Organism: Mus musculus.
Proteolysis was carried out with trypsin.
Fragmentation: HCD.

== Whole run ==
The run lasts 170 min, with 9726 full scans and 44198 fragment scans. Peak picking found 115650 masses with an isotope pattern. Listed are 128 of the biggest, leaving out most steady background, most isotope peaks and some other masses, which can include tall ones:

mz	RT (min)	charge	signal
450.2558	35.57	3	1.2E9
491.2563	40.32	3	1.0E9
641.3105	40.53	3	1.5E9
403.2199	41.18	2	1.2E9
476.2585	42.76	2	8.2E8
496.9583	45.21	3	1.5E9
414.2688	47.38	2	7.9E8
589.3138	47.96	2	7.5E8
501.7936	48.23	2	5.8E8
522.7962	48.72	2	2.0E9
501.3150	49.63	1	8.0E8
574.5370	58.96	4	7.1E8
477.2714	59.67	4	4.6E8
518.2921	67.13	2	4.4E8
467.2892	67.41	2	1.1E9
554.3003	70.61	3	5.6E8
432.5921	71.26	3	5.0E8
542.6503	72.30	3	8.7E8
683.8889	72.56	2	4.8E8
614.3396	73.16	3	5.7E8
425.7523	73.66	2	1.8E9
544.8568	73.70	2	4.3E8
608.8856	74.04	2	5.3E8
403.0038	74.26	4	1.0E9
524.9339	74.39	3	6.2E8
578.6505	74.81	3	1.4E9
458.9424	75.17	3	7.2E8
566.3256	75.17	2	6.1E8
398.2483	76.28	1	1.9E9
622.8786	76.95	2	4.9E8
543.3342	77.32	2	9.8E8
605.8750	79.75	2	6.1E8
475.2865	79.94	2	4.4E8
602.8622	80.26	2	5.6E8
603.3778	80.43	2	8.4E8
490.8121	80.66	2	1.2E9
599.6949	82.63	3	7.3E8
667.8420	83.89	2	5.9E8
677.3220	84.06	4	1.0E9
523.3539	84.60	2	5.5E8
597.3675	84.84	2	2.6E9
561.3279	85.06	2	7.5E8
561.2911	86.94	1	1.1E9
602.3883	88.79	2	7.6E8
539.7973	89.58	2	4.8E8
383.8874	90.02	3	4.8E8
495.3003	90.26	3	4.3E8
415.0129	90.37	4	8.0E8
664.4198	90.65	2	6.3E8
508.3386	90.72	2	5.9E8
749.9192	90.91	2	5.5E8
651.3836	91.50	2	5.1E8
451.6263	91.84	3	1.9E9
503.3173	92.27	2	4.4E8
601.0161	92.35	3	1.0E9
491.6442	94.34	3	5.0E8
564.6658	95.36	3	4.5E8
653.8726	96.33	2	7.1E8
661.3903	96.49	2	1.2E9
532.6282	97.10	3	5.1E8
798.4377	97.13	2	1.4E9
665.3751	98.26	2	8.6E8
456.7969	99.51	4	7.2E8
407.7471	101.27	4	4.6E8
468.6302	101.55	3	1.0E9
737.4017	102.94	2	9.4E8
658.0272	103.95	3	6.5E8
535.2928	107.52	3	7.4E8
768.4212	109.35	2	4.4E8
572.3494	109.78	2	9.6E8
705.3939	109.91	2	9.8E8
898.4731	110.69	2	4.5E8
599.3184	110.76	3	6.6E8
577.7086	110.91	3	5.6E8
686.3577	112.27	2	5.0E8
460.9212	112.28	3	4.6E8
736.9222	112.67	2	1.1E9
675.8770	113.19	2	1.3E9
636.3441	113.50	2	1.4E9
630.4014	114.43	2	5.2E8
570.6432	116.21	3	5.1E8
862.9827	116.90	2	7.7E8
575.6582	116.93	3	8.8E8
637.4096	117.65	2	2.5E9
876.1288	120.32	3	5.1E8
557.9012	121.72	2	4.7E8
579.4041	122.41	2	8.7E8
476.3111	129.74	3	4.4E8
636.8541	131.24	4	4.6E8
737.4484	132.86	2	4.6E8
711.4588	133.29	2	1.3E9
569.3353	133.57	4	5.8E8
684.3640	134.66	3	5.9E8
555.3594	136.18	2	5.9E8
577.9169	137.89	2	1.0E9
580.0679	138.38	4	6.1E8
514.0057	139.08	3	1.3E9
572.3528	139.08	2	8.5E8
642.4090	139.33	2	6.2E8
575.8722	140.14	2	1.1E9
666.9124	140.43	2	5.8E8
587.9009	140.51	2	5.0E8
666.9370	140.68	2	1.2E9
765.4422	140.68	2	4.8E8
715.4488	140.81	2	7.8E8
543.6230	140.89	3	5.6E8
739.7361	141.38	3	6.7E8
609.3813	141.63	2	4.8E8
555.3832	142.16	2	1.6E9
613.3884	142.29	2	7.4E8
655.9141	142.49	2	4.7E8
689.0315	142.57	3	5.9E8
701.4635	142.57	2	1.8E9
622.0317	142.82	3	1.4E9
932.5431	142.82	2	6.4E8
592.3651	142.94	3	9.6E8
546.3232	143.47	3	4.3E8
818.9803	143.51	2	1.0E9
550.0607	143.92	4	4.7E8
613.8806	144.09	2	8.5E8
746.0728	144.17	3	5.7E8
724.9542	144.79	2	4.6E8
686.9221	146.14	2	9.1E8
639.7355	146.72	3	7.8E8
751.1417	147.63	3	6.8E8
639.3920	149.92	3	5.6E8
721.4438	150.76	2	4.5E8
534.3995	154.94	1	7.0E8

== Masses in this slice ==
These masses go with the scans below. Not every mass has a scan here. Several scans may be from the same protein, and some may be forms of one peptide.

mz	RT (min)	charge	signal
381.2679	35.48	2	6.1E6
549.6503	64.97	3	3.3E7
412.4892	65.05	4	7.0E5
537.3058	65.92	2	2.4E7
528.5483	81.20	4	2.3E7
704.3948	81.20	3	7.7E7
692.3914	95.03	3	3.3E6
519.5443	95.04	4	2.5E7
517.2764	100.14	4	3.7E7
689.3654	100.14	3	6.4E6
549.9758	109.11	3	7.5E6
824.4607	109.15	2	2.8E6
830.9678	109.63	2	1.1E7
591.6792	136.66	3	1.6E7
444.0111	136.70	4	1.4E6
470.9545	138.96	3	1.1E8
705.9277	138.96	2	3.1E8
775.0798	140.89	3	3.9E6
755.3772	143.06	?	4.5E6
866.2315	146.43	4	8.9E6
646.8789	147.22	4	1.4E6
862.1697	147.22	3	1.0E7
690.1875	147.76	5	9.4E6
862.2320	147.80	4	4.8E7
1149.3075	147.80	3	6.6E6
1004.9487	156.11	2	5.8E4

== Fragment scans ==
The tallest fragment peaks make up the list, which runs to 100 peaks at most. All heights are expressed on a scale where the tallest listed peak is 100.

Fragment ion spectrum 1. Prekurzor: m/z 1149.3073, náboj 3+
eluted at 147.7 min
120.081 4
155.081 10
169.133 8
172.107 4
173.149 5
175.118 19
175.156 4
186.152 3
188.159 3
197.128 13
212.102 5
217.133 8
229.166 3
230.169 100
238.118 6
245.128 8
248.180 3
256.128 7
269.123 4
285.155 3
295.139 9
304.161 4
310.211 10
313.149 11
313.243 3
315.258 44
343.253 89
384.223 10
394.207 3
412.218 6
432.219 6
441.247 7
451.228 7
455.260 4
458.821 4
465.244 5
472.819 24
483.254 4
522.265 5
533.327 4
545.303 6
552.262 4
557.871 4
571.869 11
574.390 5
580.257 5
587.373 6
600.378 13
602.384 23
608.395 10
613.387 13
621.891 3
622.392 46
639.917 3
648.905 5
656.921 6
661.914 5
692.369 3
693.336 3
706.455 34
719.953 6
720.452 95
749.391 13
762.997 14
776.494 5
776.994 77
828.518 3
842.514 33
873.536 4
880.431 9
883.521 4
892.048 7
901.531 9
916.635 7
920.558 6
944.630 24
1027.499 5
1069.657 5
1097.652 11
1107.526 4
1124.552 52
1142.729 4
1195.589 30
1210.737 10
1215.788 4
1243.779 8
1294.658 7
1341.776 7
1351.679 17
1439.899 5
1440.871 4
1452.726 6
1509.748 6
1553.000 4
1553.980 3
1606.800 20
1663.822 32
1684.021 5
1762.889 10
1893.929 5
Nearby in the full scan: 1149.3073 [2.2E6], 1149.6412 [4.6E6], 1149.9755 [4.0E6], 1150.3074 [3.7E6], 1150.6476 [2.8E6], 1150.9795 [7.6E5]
Sequence: (tmt)-LPFK(tmt)PTTPVIMVGPGTGVAPFMGFIQER
Confidence: very strong
Protein: NADPH--cytochrome P450 reductase (Por, P37040)
Fragment assignments:
ion	m/z
whole tag	230.17
b9++	720.45
b1	343.25
b10++	776.99
y9	1124.55
b7++	622.39
a1	315.26
b11++	842.51
y16	1663.82
y10	1195.59
b4++	472.82
b4	944.63
internal-PFK(tmt)	602.38
y15	1606.80
y1	175.12
y12	1351.68
y6	749.39
internal-PV	197.13
b7-H2O++	613.39
b6++	571.87
internal-GPGT	313.15
internal-GP	155.08
internal-PVI	310.21
y17	1762.89
y7	880.43
internal-PFK(tmt)PTT	901.53
b7	1243.78
internal-PV-CO	169.13
internal-PF	245.13
internal-PF-CO	217.13
b12++	892.05
internal-PGT	256.13
a4	916.64
y11	1294.66
y14	1509.75
y3	432.22
internal-PGT-H2O	238.12
b3	587.37
b13++	920.56
y13	1452.73
internal-PGTGV	412.22
y4	545.30
y18	1893.93
y8	1027.50
internal-PFMGF	580.26
internal-GPG	212.10
b9	1439.90
b11	1684.02
b8-H2O++	661.91
y9-NH3	1107.53
internal-PGTGVA	483.25
b6	1142.73
a7	1215.79
F immonium	120.08
y2	304.16
internal-PFMGFI	693.34
y5	692.37

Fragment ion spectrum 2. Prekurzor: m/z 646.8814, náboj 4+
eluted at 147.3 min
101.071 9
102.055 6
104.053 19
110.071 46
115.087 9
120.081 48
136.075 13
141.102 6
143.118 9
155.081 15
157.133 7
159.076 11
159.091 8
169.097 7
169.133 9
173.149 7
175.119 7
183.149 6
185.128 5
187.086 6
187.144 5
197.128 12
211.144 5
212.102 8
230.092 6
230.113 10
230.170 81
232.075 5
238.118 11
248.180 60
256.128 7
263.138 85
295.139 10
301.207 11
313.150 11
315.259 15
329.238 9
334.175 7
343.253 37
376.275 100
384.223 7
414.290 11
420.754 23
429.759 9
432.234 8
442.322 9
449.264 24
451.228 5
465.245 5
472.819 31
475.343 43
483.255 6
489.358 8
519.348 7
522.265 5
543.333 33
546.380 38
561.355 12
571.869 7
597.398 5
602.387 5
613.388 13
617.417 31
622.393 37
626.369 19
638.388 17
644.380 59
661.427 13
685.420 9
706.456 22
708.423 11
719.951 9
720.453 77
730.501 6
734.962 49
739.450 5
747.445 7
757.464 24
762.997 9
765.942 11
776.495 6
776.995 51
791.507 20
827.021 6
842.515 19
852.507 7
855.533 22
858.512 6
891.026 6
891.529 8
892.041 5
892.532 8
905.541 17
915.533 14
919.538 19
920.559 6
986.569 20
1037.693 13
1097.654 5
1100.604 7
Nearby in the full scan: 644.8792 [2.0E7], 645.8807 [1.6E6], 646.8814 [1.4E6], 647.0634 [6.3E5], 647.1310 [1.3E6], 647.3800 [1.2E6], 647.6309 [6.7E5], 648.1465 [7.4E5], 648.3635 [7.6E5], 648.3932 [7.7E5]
Compared with scan 1, this peptide measures about 861.40 Da lighter. Shared peaks include that scan's b4++, b6++, b7++, b9++, b10++, b11++, b12++ and b13++.
Sequence: (tmt)-LPFK(tmt)PTTPVIMVGPGTGVAPF
Confidence: very strong
Protein: NADPH--cytochrome P450 reductase (Por, P37040)
Fragment assignments:
ion	m/z
y2	263.14
whole tag	230.17
b9++	720.45
b10++	777.00
F immonium	120.08
b7++	622.39
b1	343.25
b4++	472.82
M immonium	104.05
b11++	842.52
a1	315.26
b7-H2O++	613.39
internal-PGT-H2O	238.12
internal-GPGT	313.15
internal-GPG	212.10
b6++	571.87
y3	334.18
internal-PGT	256.13
internal-PGTGVA	483.26
b13++	920.56
b12++	892.04
internal-PFK(tmt)	602.39

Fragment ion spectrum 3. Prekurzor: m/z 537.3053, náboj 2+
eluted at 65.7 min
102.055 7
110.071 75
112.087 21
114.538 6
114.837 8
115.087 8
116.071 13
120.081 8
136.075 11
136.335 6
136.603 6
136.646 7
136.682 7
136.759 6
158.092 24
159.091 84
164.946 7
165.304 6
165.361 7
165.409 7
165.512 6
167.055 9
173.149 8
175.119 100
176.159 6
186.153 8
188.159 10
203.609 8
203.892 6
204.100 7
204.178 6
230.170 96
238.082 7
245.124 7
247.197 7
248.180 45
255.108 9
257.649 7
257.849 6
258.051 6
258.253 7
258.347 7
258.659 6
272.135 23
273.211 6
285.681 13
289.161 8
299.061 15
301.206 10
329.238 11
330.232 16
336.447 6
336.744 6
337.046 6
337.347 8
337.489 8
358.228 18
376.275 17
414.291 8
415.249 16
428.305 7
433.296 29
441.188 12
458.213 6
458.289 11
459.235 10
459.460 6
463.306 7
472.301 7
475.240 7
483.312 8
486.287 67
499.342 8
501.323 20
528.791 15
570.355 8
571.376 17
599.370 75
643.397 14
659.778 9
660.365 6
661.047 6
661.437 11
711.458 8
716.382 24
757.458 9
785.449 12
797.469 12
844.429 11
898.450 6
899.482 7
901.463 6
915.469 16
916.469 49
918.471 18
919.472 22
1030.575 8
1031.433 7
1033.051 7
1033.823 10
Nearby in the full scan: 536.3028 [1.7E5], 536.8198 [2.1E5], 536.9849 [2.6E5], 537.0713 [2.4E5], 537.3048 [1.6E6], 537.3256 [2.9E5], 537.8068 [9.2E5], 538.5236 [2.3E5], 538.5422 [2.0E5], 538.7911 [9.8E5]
Sequence: (tmt)-QGALWNR
Confidence: very strong
Protein: VIP36-like protein (Lman2l, P59481)
Fragment assignments:
ion	m/z
y1	175.12
whole tag	230.17
W immonium	159.09
b4	599.37
b3	486.29
y1-NH3	158.09
y6	716.38
y2-NH3	272.14
R-NH3 immonium	112.09
b1	358.23
a4	571.38
b2	415.25
a1	330.23
parent-NH3++	528.79
b5	785.45
a3	458.29
a5	757.46
y2	289.16
y3	475.24
y3-NH3	458.21

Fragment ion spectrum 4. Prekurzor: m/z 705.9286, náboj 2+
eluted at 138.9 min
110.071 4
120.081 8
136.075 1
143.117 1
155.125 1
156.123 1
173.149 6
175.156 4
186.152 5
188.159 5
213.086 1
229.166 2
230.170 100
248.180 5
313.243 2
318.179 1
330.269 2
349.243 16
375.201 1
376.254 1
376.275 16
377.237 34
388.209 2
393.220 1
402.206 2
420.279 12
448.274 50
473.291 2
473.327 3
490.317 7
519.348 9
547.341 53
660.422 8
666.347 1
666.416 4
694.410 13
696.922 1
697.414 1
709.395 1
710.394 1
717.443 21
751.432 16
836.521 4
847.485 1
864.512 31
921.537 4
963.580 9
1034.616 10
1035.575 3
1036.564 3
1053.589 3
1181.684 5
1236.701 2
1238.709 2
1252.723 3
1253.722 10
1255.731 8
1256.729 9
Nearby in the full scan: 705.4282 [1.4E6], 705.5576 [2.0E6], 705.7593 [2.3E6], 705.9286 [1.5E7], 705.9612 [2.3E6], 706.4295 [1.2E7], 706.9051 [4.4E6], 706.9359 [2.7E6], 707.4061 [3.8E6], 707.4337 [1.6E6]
Sequence: (tmt)-FAVFGLGNK(tmt)
Confidence: very strong
Protein: NADPH--cytochrome P450 reductase (Por, P37040)
Fragment assignments:
ion	m/z
whole tag	230.17
b3	547.34
b2	448.27
b1	377.24
b6	864.51
y5	717.44
a1	349.24
y1	376.28
b5	751.43
b4	694.41
a2	420.28
y8	1034.62
a3	519.35
y7	963.58
F immonium	120.08
y4	660.42
y2	490.32
a6	836.52
b7	921.54
a4	666.42
b8	1035.58
y2-NH3	473.29
internal-AVFG	375.20
internal-AVF	318.18
parent-NH3++	697.41
y6-NH3	847.49
parent-H2O++	696.92

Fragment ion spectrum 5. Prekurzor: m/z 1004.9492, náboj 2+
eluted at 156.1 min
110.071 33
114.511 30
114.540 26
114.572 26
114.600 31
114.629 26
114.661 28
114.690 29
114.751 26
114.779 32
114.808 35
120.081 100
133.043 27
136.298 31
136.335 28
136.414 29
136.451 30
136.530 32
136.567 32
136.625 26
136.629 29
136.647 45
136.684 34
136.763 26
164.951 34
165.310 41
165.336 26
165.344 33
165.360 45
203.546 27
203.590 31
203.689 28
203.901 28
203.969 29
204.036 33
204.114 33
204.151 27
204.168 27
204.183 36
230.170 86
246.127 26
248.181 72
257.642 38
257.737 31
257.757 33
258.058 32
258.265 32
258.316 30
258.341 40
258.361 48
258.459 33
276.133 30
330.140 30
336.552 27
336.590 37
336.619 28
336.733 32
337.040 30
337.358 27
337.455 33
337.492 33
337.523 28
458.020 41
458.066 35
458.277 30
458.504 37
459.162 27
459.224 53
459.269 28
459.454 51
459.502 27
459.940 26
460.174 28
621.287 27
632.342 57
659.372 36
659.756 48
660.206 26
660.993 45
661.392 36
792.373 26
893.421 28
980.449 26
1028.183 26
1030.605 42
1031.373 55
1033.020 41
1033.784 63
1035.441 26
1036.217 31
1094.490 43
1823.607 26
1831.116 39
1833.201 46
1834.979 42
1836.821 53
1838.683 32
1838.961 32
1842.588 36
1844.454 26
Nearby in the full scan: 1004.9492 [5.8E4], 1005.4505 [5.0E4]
Sequence: no reliable match

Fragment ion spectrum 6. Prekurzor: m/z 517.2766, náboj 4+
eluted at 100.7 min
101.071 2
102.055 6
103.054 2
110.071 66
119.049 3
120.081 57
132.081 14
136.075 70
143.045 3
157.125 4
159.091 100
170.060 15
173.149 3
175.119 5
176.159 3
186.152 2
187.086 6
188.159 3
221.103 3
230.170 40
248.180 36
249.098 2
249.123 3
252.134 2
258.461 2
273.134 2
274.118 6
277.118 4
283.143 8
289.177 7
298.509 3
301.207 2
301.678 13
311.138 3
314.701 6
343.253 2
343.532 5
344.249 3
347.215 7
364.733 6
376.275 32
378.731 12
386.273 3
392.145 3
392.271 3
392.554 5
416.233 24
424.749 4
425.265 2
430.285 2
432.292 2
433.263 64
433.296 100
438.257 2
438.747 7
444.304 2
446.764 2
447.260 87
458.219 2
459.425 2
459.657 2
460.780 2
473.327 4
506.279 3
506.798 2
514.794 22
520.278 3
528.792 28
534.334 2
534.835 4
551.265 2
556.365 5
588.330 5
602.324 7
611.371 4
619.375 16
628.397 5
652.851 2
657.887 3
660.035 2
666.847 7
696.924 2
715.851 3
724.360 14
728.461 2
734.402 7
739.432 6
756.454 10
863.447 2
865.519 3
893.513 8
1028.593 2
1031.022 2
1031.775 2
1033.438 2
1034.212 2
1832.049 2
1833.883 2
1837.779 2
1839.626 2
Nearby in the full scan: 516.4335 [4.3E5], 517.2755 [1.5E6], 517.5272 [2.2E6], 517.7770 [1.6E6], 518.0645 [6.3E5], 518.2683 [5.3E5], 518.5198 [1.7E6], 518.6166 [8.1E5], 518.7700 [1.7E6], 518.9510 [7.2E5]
Sequence: (tmt)-RIEQHYFEDWGK(tmt)
Confidence: very strong
Protein: Metaxin-2 (Mtx2, O88441)
Fragment assignments:
ion	m/z
y2	433.30
W immonium	159.09
b5++	447.26
Y immonium	136.08
H immonium	110.07
F immonium	120.08
whole tag	230.17
y1	376.28
b6++	528.79
y3	619.38
b9++	724.36
y3-NH3++	301.68
b4++	378.73
b4	756.45
internal-YF-CO	283.14
b5	893.51
b8++	666.85
b5-NH3++	438.75
y4	734.40
b7++	602.32
E immonium	102.06
b3++	314.70
b4-NH3	739.43
b3	628.40
internal-FE	277.12
b3-NH3	611.37
b6-NH3++	520.28
internal-FE-CO	249.12
b5+++	298.51
a5	865.52
internal-FED	392.15
b1	386.27
b9-NH3++	715.85
internal-YF	311.14
y5	863.45
a4	728.46
Q immonium	101.07
b5-H2O++	438.26

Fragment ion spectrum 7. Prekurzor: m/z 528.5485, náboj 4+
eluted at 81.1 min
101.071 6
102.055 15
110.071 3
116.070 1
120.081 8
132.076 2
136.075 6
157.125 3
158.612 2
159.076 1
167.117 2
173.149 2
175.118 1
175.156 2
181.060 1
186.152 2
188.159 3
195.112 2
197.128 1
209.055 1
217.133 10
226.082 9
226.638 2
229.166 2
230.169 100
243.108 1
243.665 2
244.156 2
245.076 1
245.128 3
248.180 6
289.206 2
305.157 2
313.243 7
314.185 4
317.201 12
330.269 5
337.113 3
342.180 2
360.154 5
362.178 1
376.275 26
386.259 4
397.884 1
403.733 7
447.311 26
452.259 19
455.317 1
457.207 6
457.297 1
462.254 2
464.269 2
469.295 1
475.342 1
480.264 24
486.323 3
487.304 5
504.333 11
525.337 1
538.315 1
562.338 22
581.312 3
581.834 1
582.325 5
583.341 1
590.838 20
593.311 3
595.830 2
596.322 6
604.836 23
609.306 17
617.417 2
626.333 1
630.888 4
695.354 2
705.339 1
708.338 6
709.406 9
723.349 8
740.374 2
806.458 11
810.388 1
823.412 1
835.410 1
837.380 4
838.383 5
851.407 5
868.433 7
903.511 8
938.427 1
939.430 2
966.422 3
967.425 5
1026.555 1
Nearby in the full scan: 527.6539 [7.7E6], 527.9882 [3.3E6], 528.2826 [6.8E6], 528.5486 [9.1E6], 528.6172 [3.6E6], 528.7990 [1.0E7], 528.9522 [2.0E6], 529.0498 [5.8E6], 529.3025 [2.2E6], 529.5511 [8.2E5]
Sequence: (tmt)-SYENQK(tmt)PPFDAK(tmt)
Confidence: very strong
Protein: NADPH--cytochrome P450 reductase (Por, P37040)
Fragment assignments:
ion	m/z
whole tag	230.17
y1	376.28
y2	447.31
b2	480.26
b6++	604.84
y3	562.34
y6++	452.26
b3	609.31
E immonium	102.06
b1	317.20
y5	806.46
internal-PF-CO	217.13
y4	709.41
b4	723.35
y6	903.51
F immonium	120.08
y5++	403.73
internal-PPFD	457.21
b6-NH3++	596.32
Y immonium	136.08
Q immonium	101.07
b5	851.41
internal-PFD	360.15
y7++	630.89
a3	581.31
internal-QK(tmt)	486.32
internal-PF	245.13
internal-PP	195.11
internal-PPF	342.18
internal-PP-CO	167.12
a1	289.21
a4	695.35
b6-H2O++	595.83
b2-H2O	462.25
a5	823.41
b4-H2O	705.34
internal-NQ	243.11
internal-K(tmt)P	455.32

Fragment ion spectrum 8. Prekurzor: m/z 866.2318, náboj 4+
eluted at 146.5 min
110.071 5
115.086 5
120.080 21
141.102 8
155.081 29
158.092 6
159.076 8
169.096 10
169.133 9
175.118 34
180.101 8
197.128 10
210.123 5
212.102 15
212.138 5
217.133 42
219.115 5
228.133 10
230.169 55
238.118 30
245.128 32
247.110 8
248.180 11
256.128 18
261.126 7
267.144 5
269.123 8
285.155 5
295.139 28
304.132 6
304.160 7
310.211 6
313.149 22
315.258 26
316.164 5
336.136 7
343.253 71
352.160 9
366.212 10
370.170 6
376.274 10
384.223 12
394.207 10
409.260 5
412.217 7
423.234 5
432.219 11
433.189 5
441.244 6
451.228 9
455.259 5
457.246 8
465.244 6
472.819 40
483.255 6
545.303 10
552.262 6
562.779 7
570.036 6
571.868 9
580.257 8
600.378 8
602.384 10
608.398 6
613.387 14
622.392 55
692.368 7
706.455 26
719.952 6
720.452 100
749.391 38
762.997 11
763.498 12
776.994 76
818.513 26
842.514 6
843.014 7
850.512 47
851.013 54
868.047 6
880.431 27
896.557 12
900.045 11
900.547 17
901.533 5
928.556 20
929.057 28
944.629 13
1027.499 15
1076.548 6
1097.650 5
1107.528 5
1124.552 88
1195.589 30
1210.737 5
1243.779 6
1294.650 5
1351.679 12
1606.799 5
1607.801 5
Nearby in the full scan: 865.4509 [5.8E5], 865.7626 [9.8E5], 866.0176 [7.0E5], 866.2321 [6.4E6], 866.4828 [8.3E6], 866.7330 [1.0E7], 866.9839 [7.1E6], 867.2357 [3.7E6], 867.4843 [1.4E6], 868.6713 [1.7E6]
Relative to scan 1, the neutral mass is about 16.00 Da heavier. Recurring here: that scan's y6, y7, y8, y9, y10, y11, y12 and y15. Shifted by that mass, divided by the ion's charge: scan 1's b11++ to 850.51, b12++ to 900.05, b13++ to 928.56.
Sequence: (tmt)-LPFK(tmt)PTTPVIM(ox)VGPGTGVAPFMGFIQER
Confidence: very strong
Protein: NADPH--cytochrome P450 reductase (Por, P37040)
Fragment assignments:
ion	m/z
b9++	720.45
y9	1124.55
b10++	776.99
b1	343.25
whole tag	230.17
b7++	622.39
b11++ isotope	851.01
b11++	850.51
internal-PF-CO	217.13
b4++	472.82
y6	749.39
y1	175.12
internal-PF	245.13
y10	1195.59
internal-PGT-H2O	238.12
internal-GP	155.08
b13++ isotope	929.06
y7	880.43
a1	315.26
internal-GPGT	313.15
F immonium	120.08
b13++	928.56
internal-PGT	256.13
b12++ isotope	900.55
internal-GPG	212.10
y8	1027.50
b7-H2O++	613.39
b4	944.63
y12	1351.68
b12++	900.05
y3	432.22
internal-AP	169.10
internal-GVA	228.13
y4	545.30
internal-PV	197.13
internal-PFK(tmt)	602.38
internal-PV-CO	169.13
b6++	571.87
internal-AP-CO	141.10
internal-M(ox)V	247.11
internal-PFMGF	580.26
internal-GT	159.08
internal-PVIM(ox)	457.25
internal-IM(ox)	261.13
internal-PGTGV	412.22
internal-FMG	336.14
y9++	562.78
y5	692.37
y2	304.16
y1-NH3	158.09
b7	1243.78
internal-PGTGVA	483.26
internal-M(ox)VG	304.13
internal-PVI	310.21
internal-APF	316.16
internal-PFMG	433.19
y15 isotope	1607.80
y9-NH3	1107.53
internal-PFK(tmt)PTT	901.53
y11	1294.65
internal-M(ox)V-CO	219.12
y15	1606.80

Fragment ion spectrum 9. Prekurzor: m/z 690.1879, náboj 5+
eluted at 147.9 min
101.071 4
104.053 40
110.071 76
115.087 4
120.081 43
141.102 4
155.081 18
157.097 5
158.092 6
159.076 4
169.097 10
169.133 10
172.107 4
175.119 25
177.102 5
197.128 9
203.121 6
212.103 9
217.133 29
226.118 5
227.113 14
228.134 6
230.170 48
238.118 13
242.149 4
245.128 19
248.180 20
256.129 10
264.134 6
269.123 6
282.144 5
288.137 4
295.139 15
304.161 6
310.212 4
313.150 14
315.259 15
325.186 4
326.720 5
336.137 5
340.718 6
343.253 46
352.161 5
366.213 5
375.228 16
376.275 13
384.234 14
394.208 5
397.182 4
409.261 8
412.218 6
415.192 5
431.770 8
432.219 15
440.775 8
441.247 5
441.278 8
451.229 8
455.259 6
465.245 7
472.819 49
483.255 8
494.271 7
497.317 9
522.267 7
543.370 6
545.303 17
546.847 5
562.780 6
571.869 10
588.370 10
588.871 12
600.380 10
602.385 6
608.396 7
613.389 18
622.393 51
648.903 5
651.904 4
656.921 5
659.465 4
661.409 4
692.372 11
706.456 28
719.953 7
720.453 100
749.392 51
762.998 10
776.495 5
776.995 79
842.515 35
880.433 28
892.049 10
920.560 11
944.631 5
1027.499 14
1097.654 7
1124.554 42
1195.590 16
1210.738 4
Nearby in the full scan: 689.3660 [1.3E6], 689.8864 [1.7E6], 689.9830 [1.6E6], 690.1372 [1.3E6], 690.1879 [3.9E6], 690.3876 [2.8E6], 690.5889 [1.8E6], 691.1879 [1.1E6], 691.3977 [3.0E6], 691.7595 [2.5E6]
Sequence: (tmt)-LPFK(tmt)PTTPVIMVGPGTGVAPFMGFIQER at M+1
Confidence: very strong
Protein: NADPH--cytochrome P450 reductase (Por, P37040)
Fragment assignments:
ion	m/z
b9++	720.45
b10++	777.00
y6	749.39
b7++	622.39
b4++	472.82
whole tag	230.17
b1	343.25
F immonium	120.08
y9	1124.55
M immonium	104.05
b11++	842.52
internal-PF-CO	217.13
y7	880.43
y1	175.12
internal-PF	245.13
b7-H2O++	613.39
internal-GP	155.08
y4	545.30
y10	1195.59
a1	315.26
y3	432.22
y8	1027.50
internal-GPGT	313.15
internal-PGT-H2O	238.12
b13++	920.56
y5	692.37
internal-PGT	256.13
internal-PV-CO	169.13
b6++	571.87
internal-AP	169.10
b12++	892.05
internal-GPG	212.10
internal-PV	197.13
internal-PGTGVA	483.26
internal-PFK(tmt)	602.39
y2	304.16
y1-NH3	158.09
y9++	562.78
internal-PGTGV	412.22
internal-GVA	228.13
internal-FMG	336.14
internal-VG	157.10
y3-NH3	415.19
b4	944.63
internal-GT	159.08
internal-AP-CO	141.10
Q immonium	101.07
internal-GVAP	325.19
internal-IQ	242.15
internal-PVI	310.21
internal-MVG	288.14

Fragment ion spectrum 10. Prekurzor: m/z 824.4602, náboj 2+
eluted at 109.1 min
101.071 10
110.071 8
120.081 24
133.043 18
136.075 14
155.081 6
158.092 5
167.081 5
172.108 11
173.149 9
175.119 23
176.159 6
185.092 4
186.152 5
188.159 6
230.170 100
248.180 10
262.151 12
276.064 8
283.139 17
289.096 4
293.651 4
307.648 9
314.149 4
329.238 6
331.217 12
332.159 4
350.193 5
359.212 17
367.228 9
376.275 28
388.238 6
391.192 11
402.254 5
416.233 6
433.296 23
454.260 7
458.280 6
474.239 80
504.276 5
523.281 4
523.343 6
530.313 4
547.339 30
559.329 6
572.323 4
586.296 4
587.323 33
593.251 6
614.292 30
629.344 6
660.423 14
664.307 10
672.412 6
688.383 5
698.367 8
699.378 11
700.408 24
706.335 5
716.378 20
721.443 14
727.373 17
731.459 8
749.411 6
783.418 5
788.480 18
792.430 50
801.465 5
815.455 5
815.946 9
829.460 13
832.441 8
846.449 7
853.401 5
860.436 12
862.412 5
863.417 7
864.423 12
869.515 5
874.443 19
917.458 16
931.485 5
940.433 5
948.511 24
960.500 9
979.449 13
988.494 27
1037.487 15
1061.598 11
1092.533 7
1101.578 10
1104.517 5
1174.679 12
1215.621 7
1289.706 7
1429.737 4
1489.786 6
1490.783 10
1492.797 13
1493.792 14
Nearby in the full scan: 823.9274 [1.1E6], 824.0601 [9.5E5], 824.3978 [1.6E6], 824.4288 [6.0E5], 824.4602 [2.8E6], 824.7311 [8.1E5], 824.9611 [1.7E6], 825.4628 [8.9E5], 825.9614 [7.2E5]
Sequence: (tmt)-EDLLC(cam)GAINGK(tmt)
Confidence: very strong
Protein: Cation-independent mannose-6-phosphate receptor (Igf2r, Q07113)
Fragment assignments:
ion	m/z
whole tag	230.17
b2	474.24
b3	587.32
y3	547.34
y1	376.28
b7	988.49
b4	700.41
y7	948.51
y2	433.30
C(cam) immonium	133.04
y6	788.48
b1	359.21
b6	917.46
y4	660.42
b5	860.44
y9	1174.68
a1	331.22
y8	1061.60
b8	1101.58
a7	960.50
parent-NH3++	815.95
y5	731.46
a5	832.44
y10	1289.71
b9	1215.62
a4	672.41
a3	559.33
y7-NH3	931.49
parent-H2O++	815.46
y3-NH3	530.31
internal-C(cam)GA	289.10

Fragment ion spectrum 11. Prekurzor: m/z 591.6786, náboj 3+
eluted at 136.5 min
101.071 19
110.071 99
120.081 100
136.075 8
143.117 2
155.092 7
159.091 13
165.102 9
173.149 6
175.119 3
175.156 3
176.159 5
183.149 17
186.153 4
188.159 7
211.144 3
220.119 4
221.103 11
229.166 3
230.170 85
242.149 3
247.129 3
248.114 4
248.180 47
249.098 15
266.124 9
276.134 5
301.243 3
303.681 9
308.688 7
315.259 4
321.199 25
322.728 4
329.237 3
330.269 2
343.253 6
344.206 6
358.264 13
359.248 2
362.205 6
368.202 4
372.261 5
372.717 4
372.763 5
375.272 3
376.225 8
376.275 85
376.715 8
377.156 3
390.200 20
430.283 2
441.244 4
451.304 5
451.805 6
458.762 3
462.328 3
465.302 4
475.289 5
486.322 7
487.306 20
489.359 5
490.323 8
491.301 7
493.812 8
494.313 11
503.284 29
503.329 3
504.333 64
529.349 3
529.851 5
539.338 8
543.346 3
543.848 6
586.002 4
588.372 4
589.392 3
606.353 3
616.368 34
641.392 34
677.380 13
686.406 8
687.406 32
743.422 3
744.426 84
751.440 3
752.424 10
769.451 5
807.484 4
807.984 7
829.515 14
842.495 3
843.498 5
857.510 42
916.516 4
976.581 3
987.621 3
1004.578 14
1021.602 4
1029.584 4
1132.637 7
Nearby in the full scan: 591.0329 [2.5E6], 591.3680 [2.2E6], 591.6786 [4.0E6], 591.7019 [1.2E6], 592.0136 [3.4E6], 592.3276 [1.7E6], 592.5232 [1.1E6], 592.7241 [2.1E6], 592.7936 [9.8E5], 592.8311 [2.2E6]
Sequence: (tmt)-C(cam)LLAGLFQHQK(tmt)
Confidence: very strong
Protein: Lysophosphatidic acid phosphatase type 6 (Acp6, Q8BP40)
Fragment assignments:
ion	m/z
F immonium	120.08
H immonium	110.07
y1	376.28
whole tag	230.17
b5	744.43
y2	504.33
b6	857.51
y3	641.39
b3	616.37
b4	687.41
b2	503.28
y3++	321.20
y2-NH3	487.31
b1	390.20
Q immonium	101.07
b7	1004.58
a6	829.52
y1-H2O	358.26
y4-NH3	752.42
internal-QH	266.12
y4-NH3++	376.72
b8	1132.64
y2-H2O	486.32
a1	362.21
internal-FQ	276.13
a2	475.29
y4	769.45
a3	588.37
parent-NH3+++	586.00
y5	916.52
a7	976.58
y5++	458.76
internal-LAG	242.15
y4-H2O	751.44
y1-NH3	359.25

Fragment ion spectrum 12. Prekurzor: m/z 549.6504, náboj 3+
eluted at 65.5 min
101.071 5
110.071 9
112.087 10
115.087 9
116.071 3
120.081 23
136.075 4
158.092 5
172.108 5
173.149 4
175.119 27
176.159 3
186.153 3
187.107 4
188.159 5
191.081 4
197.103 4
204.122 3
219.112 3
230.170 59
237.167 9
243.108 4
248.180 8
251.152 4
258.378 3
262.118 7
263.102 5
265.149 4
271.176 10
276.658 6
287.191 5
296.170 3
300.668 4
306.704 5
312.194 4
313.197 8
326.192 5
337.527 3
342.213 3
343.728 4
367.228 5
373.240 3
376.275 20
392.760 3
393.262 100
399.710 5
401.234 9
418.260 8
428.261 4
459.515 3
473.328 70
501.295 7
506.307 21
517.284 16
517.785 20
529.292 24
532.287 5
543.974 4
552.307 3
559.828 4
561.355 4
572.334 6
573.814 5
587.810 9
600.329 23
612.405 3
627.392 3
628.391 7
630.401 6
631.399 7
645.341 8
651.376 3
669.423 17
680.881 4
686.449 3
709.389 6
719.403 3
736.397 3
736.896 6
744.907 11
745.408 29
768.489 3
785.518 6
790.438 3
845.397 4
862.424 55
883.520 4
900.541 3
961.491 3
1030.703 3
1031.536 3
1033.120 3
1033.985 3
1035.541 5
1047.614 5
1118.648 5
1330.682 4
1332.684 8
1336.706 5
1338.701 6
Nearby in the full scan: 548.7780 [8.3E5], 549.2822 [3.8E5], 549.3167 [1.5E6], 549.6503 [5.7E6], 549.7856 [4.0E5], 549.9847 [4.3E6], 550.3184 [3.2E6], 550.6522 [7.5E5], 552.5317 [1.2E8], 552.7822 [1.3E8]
Sequence: (tmt)-GNQAFDVGRPK(tmt)
Confidence: very strong
Protein: Cation-independent mannose-6-phosphate receptor (Igf2r, Q07113)
Fragment assignments:
ion	m/z
y5++	393.26
y2	473.33
whole tag	230.17
b6	862.42
b3	529.29
F immonium	120.08
b4	600.33
y1	376.28
y4-NH3	669.42
R-NH3 immonium	112.09
b2	401.23
b9++	587.81
y2++	237.17
internal-VGR	313.20
a3	501.30
y5	785.52
a4	572.33
y7	1047.61
b1	287.19
y8	1118.65
y3-NH3++	306.70
Q immonium	101.07
internal-FD	263.10
b6-NH3	845.40
y6-NH3	883.52
y8++	559.83
internal-NQ	243.11
parent-NH3+++	543.97
y4++	343.73
y10++	680.88
y3-NH3	612.41
b7	961.49
y5-NH3	768.49
y6	900.54
y4	686.45
internal-AF	219.11
a2	373.24

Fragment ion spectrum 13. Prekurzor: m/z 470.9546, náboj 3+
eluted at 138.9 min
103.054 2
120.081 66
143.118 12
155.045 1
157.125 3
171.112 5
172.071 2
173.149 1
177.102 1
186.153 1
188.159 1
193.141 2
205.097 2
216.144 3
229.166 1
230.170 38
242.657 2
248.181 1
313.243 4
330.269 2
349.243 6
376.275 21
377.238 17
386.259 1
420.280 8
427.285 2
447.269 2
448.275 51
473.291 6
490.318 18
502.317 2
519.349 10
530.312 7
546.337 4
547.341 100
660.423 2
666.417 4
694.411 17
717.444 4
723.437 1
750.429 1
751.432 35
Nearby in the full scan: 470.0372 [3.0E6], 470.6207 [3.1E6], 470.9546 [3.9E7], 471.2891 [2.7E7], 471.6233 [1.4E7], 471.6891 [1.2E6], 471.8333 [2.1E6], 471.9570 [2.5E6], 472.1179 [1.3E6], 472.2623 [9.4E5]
Same neutral mass as scan 4, in a different charge state and at about the same time. The peaks in common include scan 4's b2, b3, b4, b5, y1, y2, y4 and y5.
Sequence: (tmt)-FAVFGLGNK(tmt)
Confidence: very strong
Protein: NADPH--cytochrome P450 reductase (Por, P37040)
Fragment assignments:
ion	m/z
b3	547.34
F immonium	120.08
b2	448.28
whole tag	230.17
b5	751.43
y1	376.28
y2	490.32
b1	377.24
b4	694.41
internal-AV-CO	143.12
a3	519.35
a2	420.28
y3-NH3	530.31
y2-NH3	473.29
a1	349.24
internal-AV	171.11
y5	717.44
a4	666.42
y4	660.42
internal-FG	205.10
internal-GN	172.07
a5	723.44
internal-FG-CO	177.10

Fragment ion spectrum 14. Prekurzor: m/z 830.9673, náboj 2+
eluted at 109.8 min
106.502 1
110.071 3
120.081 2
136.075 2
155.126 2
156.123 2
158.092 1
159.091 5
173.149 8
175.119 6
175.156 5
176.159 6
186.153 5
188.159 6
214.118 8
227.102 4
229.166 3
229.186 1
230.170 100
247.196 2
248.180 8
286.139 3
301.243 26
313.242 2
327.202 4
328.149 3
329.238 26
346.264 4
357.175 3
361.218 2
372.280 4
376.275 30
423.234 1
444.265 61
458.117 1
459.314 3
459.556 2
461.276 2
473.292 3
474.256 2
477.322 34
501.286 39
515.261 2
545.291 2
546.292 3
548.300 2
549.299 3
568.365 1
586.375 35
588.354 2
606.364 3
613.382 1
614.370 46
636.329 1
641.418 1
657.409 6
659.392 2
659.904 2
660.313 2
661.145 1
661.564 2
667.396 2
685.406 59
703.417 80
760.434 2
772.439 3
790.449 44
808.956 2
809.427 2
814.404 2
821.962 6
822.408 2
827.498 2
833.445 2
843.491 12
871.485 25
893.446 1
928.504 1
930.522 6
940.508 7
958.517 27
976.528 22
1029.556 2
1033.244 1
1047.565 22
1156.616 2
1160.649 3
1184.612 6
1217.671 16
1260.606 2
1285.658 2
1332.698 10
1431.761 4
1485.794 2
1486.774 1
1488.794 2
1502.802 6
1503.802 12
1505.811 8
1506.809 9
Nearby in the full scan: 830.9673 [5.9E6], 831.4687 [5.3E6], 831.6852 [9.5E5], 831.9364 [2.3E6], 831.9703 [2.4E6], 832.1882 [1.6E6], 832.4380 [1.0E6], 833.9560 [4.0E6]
Sequence: (tmt)-VDGIAWSPETK(tmt)
Confidence: very strong
Protein: Nucleoporin Nup37 (Nup37, Q9CWU9)
Fragment assignments:
ion	m/z
whole tag	230.17
y4	703.42
b2	444.27
b5	685.41
b4	614.37
y5	790.45
b3	501.29
a4	586.38
y2	477.32
y1	376.28
b7	958.52
a1	301.24
b1	329.24
b6	871.49
y6	976.53
y7	1047.57
y9	1217.67
a6	843.49
y10	1332.70
b7-H2O	940.51
a7	930.52
parent-H2O++	821.96
a5	657.41
b9	1184.61
W immonium	159.09
internal-PE	227.10
y3	606.36
y5-H2O	772.44
y8	1160.65
y2-H2O	459.31
internal-DGI	286.14
internal-DGIA	357.18
a3	473.29
internal-PET	328.15
y7-H2O	1029.56
y3-H2O	588.35
b5-H2O	667.40
b10	1285.66
a9	1156.62

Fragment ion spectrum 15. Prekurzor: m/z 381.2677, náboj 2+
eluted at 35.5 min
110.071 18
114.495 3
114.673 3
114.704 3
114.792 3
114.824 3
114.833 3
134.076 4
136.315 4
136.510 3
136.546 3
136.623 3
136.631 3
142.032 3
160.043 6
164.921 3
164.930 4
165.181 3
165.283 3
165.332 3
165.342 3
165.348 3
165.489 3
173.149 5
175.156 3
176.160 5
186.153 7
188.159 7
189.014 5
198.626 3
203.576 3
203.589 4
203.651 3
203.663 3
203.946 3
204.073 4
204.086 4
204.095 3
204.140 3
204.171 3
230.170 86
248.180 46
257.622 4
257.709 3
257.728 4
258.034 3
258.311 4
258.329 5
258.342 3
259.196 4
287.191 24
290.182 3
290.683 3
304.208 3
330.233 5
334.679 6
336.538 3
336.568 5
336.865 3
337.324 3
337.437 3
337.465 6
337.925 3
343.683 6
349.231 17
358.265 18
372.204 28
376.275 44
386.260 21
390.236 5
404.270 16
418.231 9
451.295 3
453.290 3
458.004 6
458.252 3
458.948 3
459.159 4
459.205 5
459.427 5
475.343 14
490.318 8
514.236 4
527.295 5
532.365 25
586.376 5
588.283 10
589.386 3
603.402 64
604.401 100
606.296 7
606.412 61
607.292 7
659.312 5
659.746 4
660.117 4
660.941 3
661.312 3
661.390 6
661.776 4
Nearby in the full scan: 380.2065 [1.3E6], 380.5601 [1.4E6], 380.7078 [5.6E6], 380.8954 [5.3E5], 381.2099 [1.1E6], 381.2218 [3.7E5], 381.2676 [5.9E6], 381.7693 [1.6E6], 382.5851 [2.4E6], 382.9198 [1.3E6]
Sequence: unassigned

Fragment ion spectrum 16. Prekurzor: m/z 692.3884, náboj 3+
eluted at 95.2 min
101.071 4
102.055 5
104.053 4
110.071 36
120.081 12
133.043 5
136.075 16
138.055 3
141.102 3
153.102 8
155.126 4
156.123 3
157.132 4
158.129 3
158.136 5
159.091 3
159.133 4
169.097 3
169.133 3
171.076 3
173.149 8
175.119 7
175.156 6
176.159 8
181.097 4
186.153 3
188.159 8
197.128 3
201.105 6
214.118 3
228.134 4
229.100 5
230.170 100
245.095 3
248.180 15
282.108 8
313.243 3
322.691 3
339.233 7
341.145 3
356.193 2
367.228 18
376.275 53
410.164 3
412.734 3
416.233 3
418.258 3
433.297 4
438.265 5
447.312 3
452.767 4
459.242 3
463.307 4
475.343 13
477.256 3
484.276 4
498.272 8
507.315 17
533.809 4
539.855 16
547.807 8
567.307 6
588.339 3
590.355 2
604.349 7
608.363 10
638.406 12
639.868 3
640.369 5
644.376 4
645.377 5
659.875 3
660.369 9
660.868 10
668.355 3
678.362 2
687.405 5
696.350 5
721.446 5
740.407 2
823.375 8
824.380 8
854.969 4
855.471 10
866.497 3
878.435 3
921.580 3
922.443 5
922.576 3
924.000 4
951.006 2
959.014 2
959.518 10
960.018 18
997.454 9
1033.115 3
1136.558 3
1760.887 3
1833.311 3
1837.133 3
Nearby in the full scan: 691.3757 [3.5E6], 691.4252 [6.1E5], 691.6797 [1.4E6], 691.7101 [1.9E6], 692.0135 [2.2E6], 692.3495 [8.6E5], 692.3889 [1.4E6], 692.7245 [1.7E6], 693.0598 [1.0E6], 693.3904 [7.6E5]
Sequence: (tmt)-HAEEWDK(tmt)ITMK(tmt)
Confidence: very strong
Protein: Amine oxidase [flavin-containing] A (Maoa, Q64133)
Fragment assignments:
ion	m/z
whole tag	230.17
y1	376.28
H immonium	110.07
b1	367.23
y2	507.32
y5++	539.86
y3	608.36
b6	997.45
a1	339.23
b3	567.31
b2	438.27
b4	696.35
y4	721.45
E immonium	102.06
y10++	854.97
M immonium	104.05
a4	668.36
W immonium	159.09
y3-H2O	590.36

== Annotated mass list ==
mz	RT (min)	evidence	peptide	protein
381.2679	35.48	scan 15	unlabelled	-
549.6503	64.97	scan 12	(tmt)-GNQAFDVGRPK(tmt)	Igf2r
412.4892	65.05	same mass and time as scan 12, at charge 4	(tmt)-GNQAFDVGRPK(tmt)	Igf2r
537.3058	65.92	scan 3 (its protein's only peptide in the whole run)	(tmt)-QGALWNR	Lman2l (rests on one peptide)
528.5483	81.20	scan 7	(tmt)-SYENQK(tmt)PPFDAK(tmt)	Por
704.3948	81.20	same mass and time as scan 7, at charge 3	(tmt)-SYENQK(tmt)PPFDAK(tmt)	Por
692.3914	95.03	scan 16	(tmt)-HAEEWDK(tmt)ITMK(tmt)	Maoa
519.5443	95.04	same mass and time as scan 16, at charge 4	(tmt)-HAEEWDK(tmt)ITMK(tmt)	Maoa
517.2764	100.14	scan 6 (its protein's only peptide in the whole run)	(tmt)-RIEQHYFEDWGK(tmt)	Mtx2 (rests on one peptide)
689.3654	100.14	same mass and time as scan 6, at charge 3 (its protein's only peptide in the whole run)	(tmt)-RIEQHYFEDWGK(tmt)	Mtx2 (rests on one peptide)
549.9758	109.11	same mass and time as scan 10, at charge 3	(tmt)-EDLLC(cam)GAINGK(tmt)	Igf2r
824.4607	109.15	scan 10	(tmt)-EDLLC(cam)GAINGK(tmt)	Igf2r
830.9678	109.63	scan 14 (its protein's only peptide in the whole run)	(tmt)-VDGIAWSPETK(tmt)	Nup37 (rests on one peptide)
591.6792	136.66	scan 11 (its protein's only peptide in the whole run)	(tmt)-C(cam)LLAGLFQHQK(tmt)	Acp6 (rests on one peptide)
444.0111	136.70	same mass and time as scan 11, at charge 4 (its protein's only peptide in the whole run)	(tmt)-C(cam)LLAGLFQHQK(tmt)	Acp6 (rests on one peptide)
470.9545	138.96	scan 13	(tmt)-FAVFGLGNK(tmt)	Por
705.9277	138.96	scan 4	(tmt)-FAVFGLGNK(tmt)	Por
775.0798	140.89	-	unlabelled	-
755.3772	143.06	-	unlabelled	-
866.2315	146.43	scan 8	(tmt)-LPFK(tmt)PTTPVIM(ox)VGPGTGVAPFMGFIQER	Por
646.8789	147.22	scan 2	(tmt)-LPFK(tmt)PTTPVIMVGPGTGVAPF	Por
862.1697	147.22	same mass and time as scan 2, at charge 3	(tmt)-LPFK(tmt)PTTPVIMVGPGTGVAPF	Por
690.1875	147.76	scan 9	(tmt)-LPFK(tmt)PTTPVIMVGPGTGVAPFMGFIQER at M+1	Por
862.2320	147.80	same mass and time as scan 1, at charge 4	(tmt)-LPFK(tmt)PTTPVIMVGPGTGVAPFMGFIQER	Por
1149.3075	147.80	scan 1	(tmt)-LPFK(tmt)PTTPVIMVGPGTGVAPFMGFIQER	Por
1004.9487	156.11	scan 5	unlabelled	-

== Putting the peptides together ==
- Scans 1, 2, 4, 7, 8, 9 and 13: 4 peptides of NADPH--cytochrome P450 reductase (Por, P37040). These scans cover residues 168-176, 268-279 and 520-547 of its 678 residues.
- Scans 10 and 12: 2 peptides of Cation-independent mannose-6-phosphate receptor (Igf2r, Q07113). These scans cover residues 234-244 and 466-476 of its 2483 residues.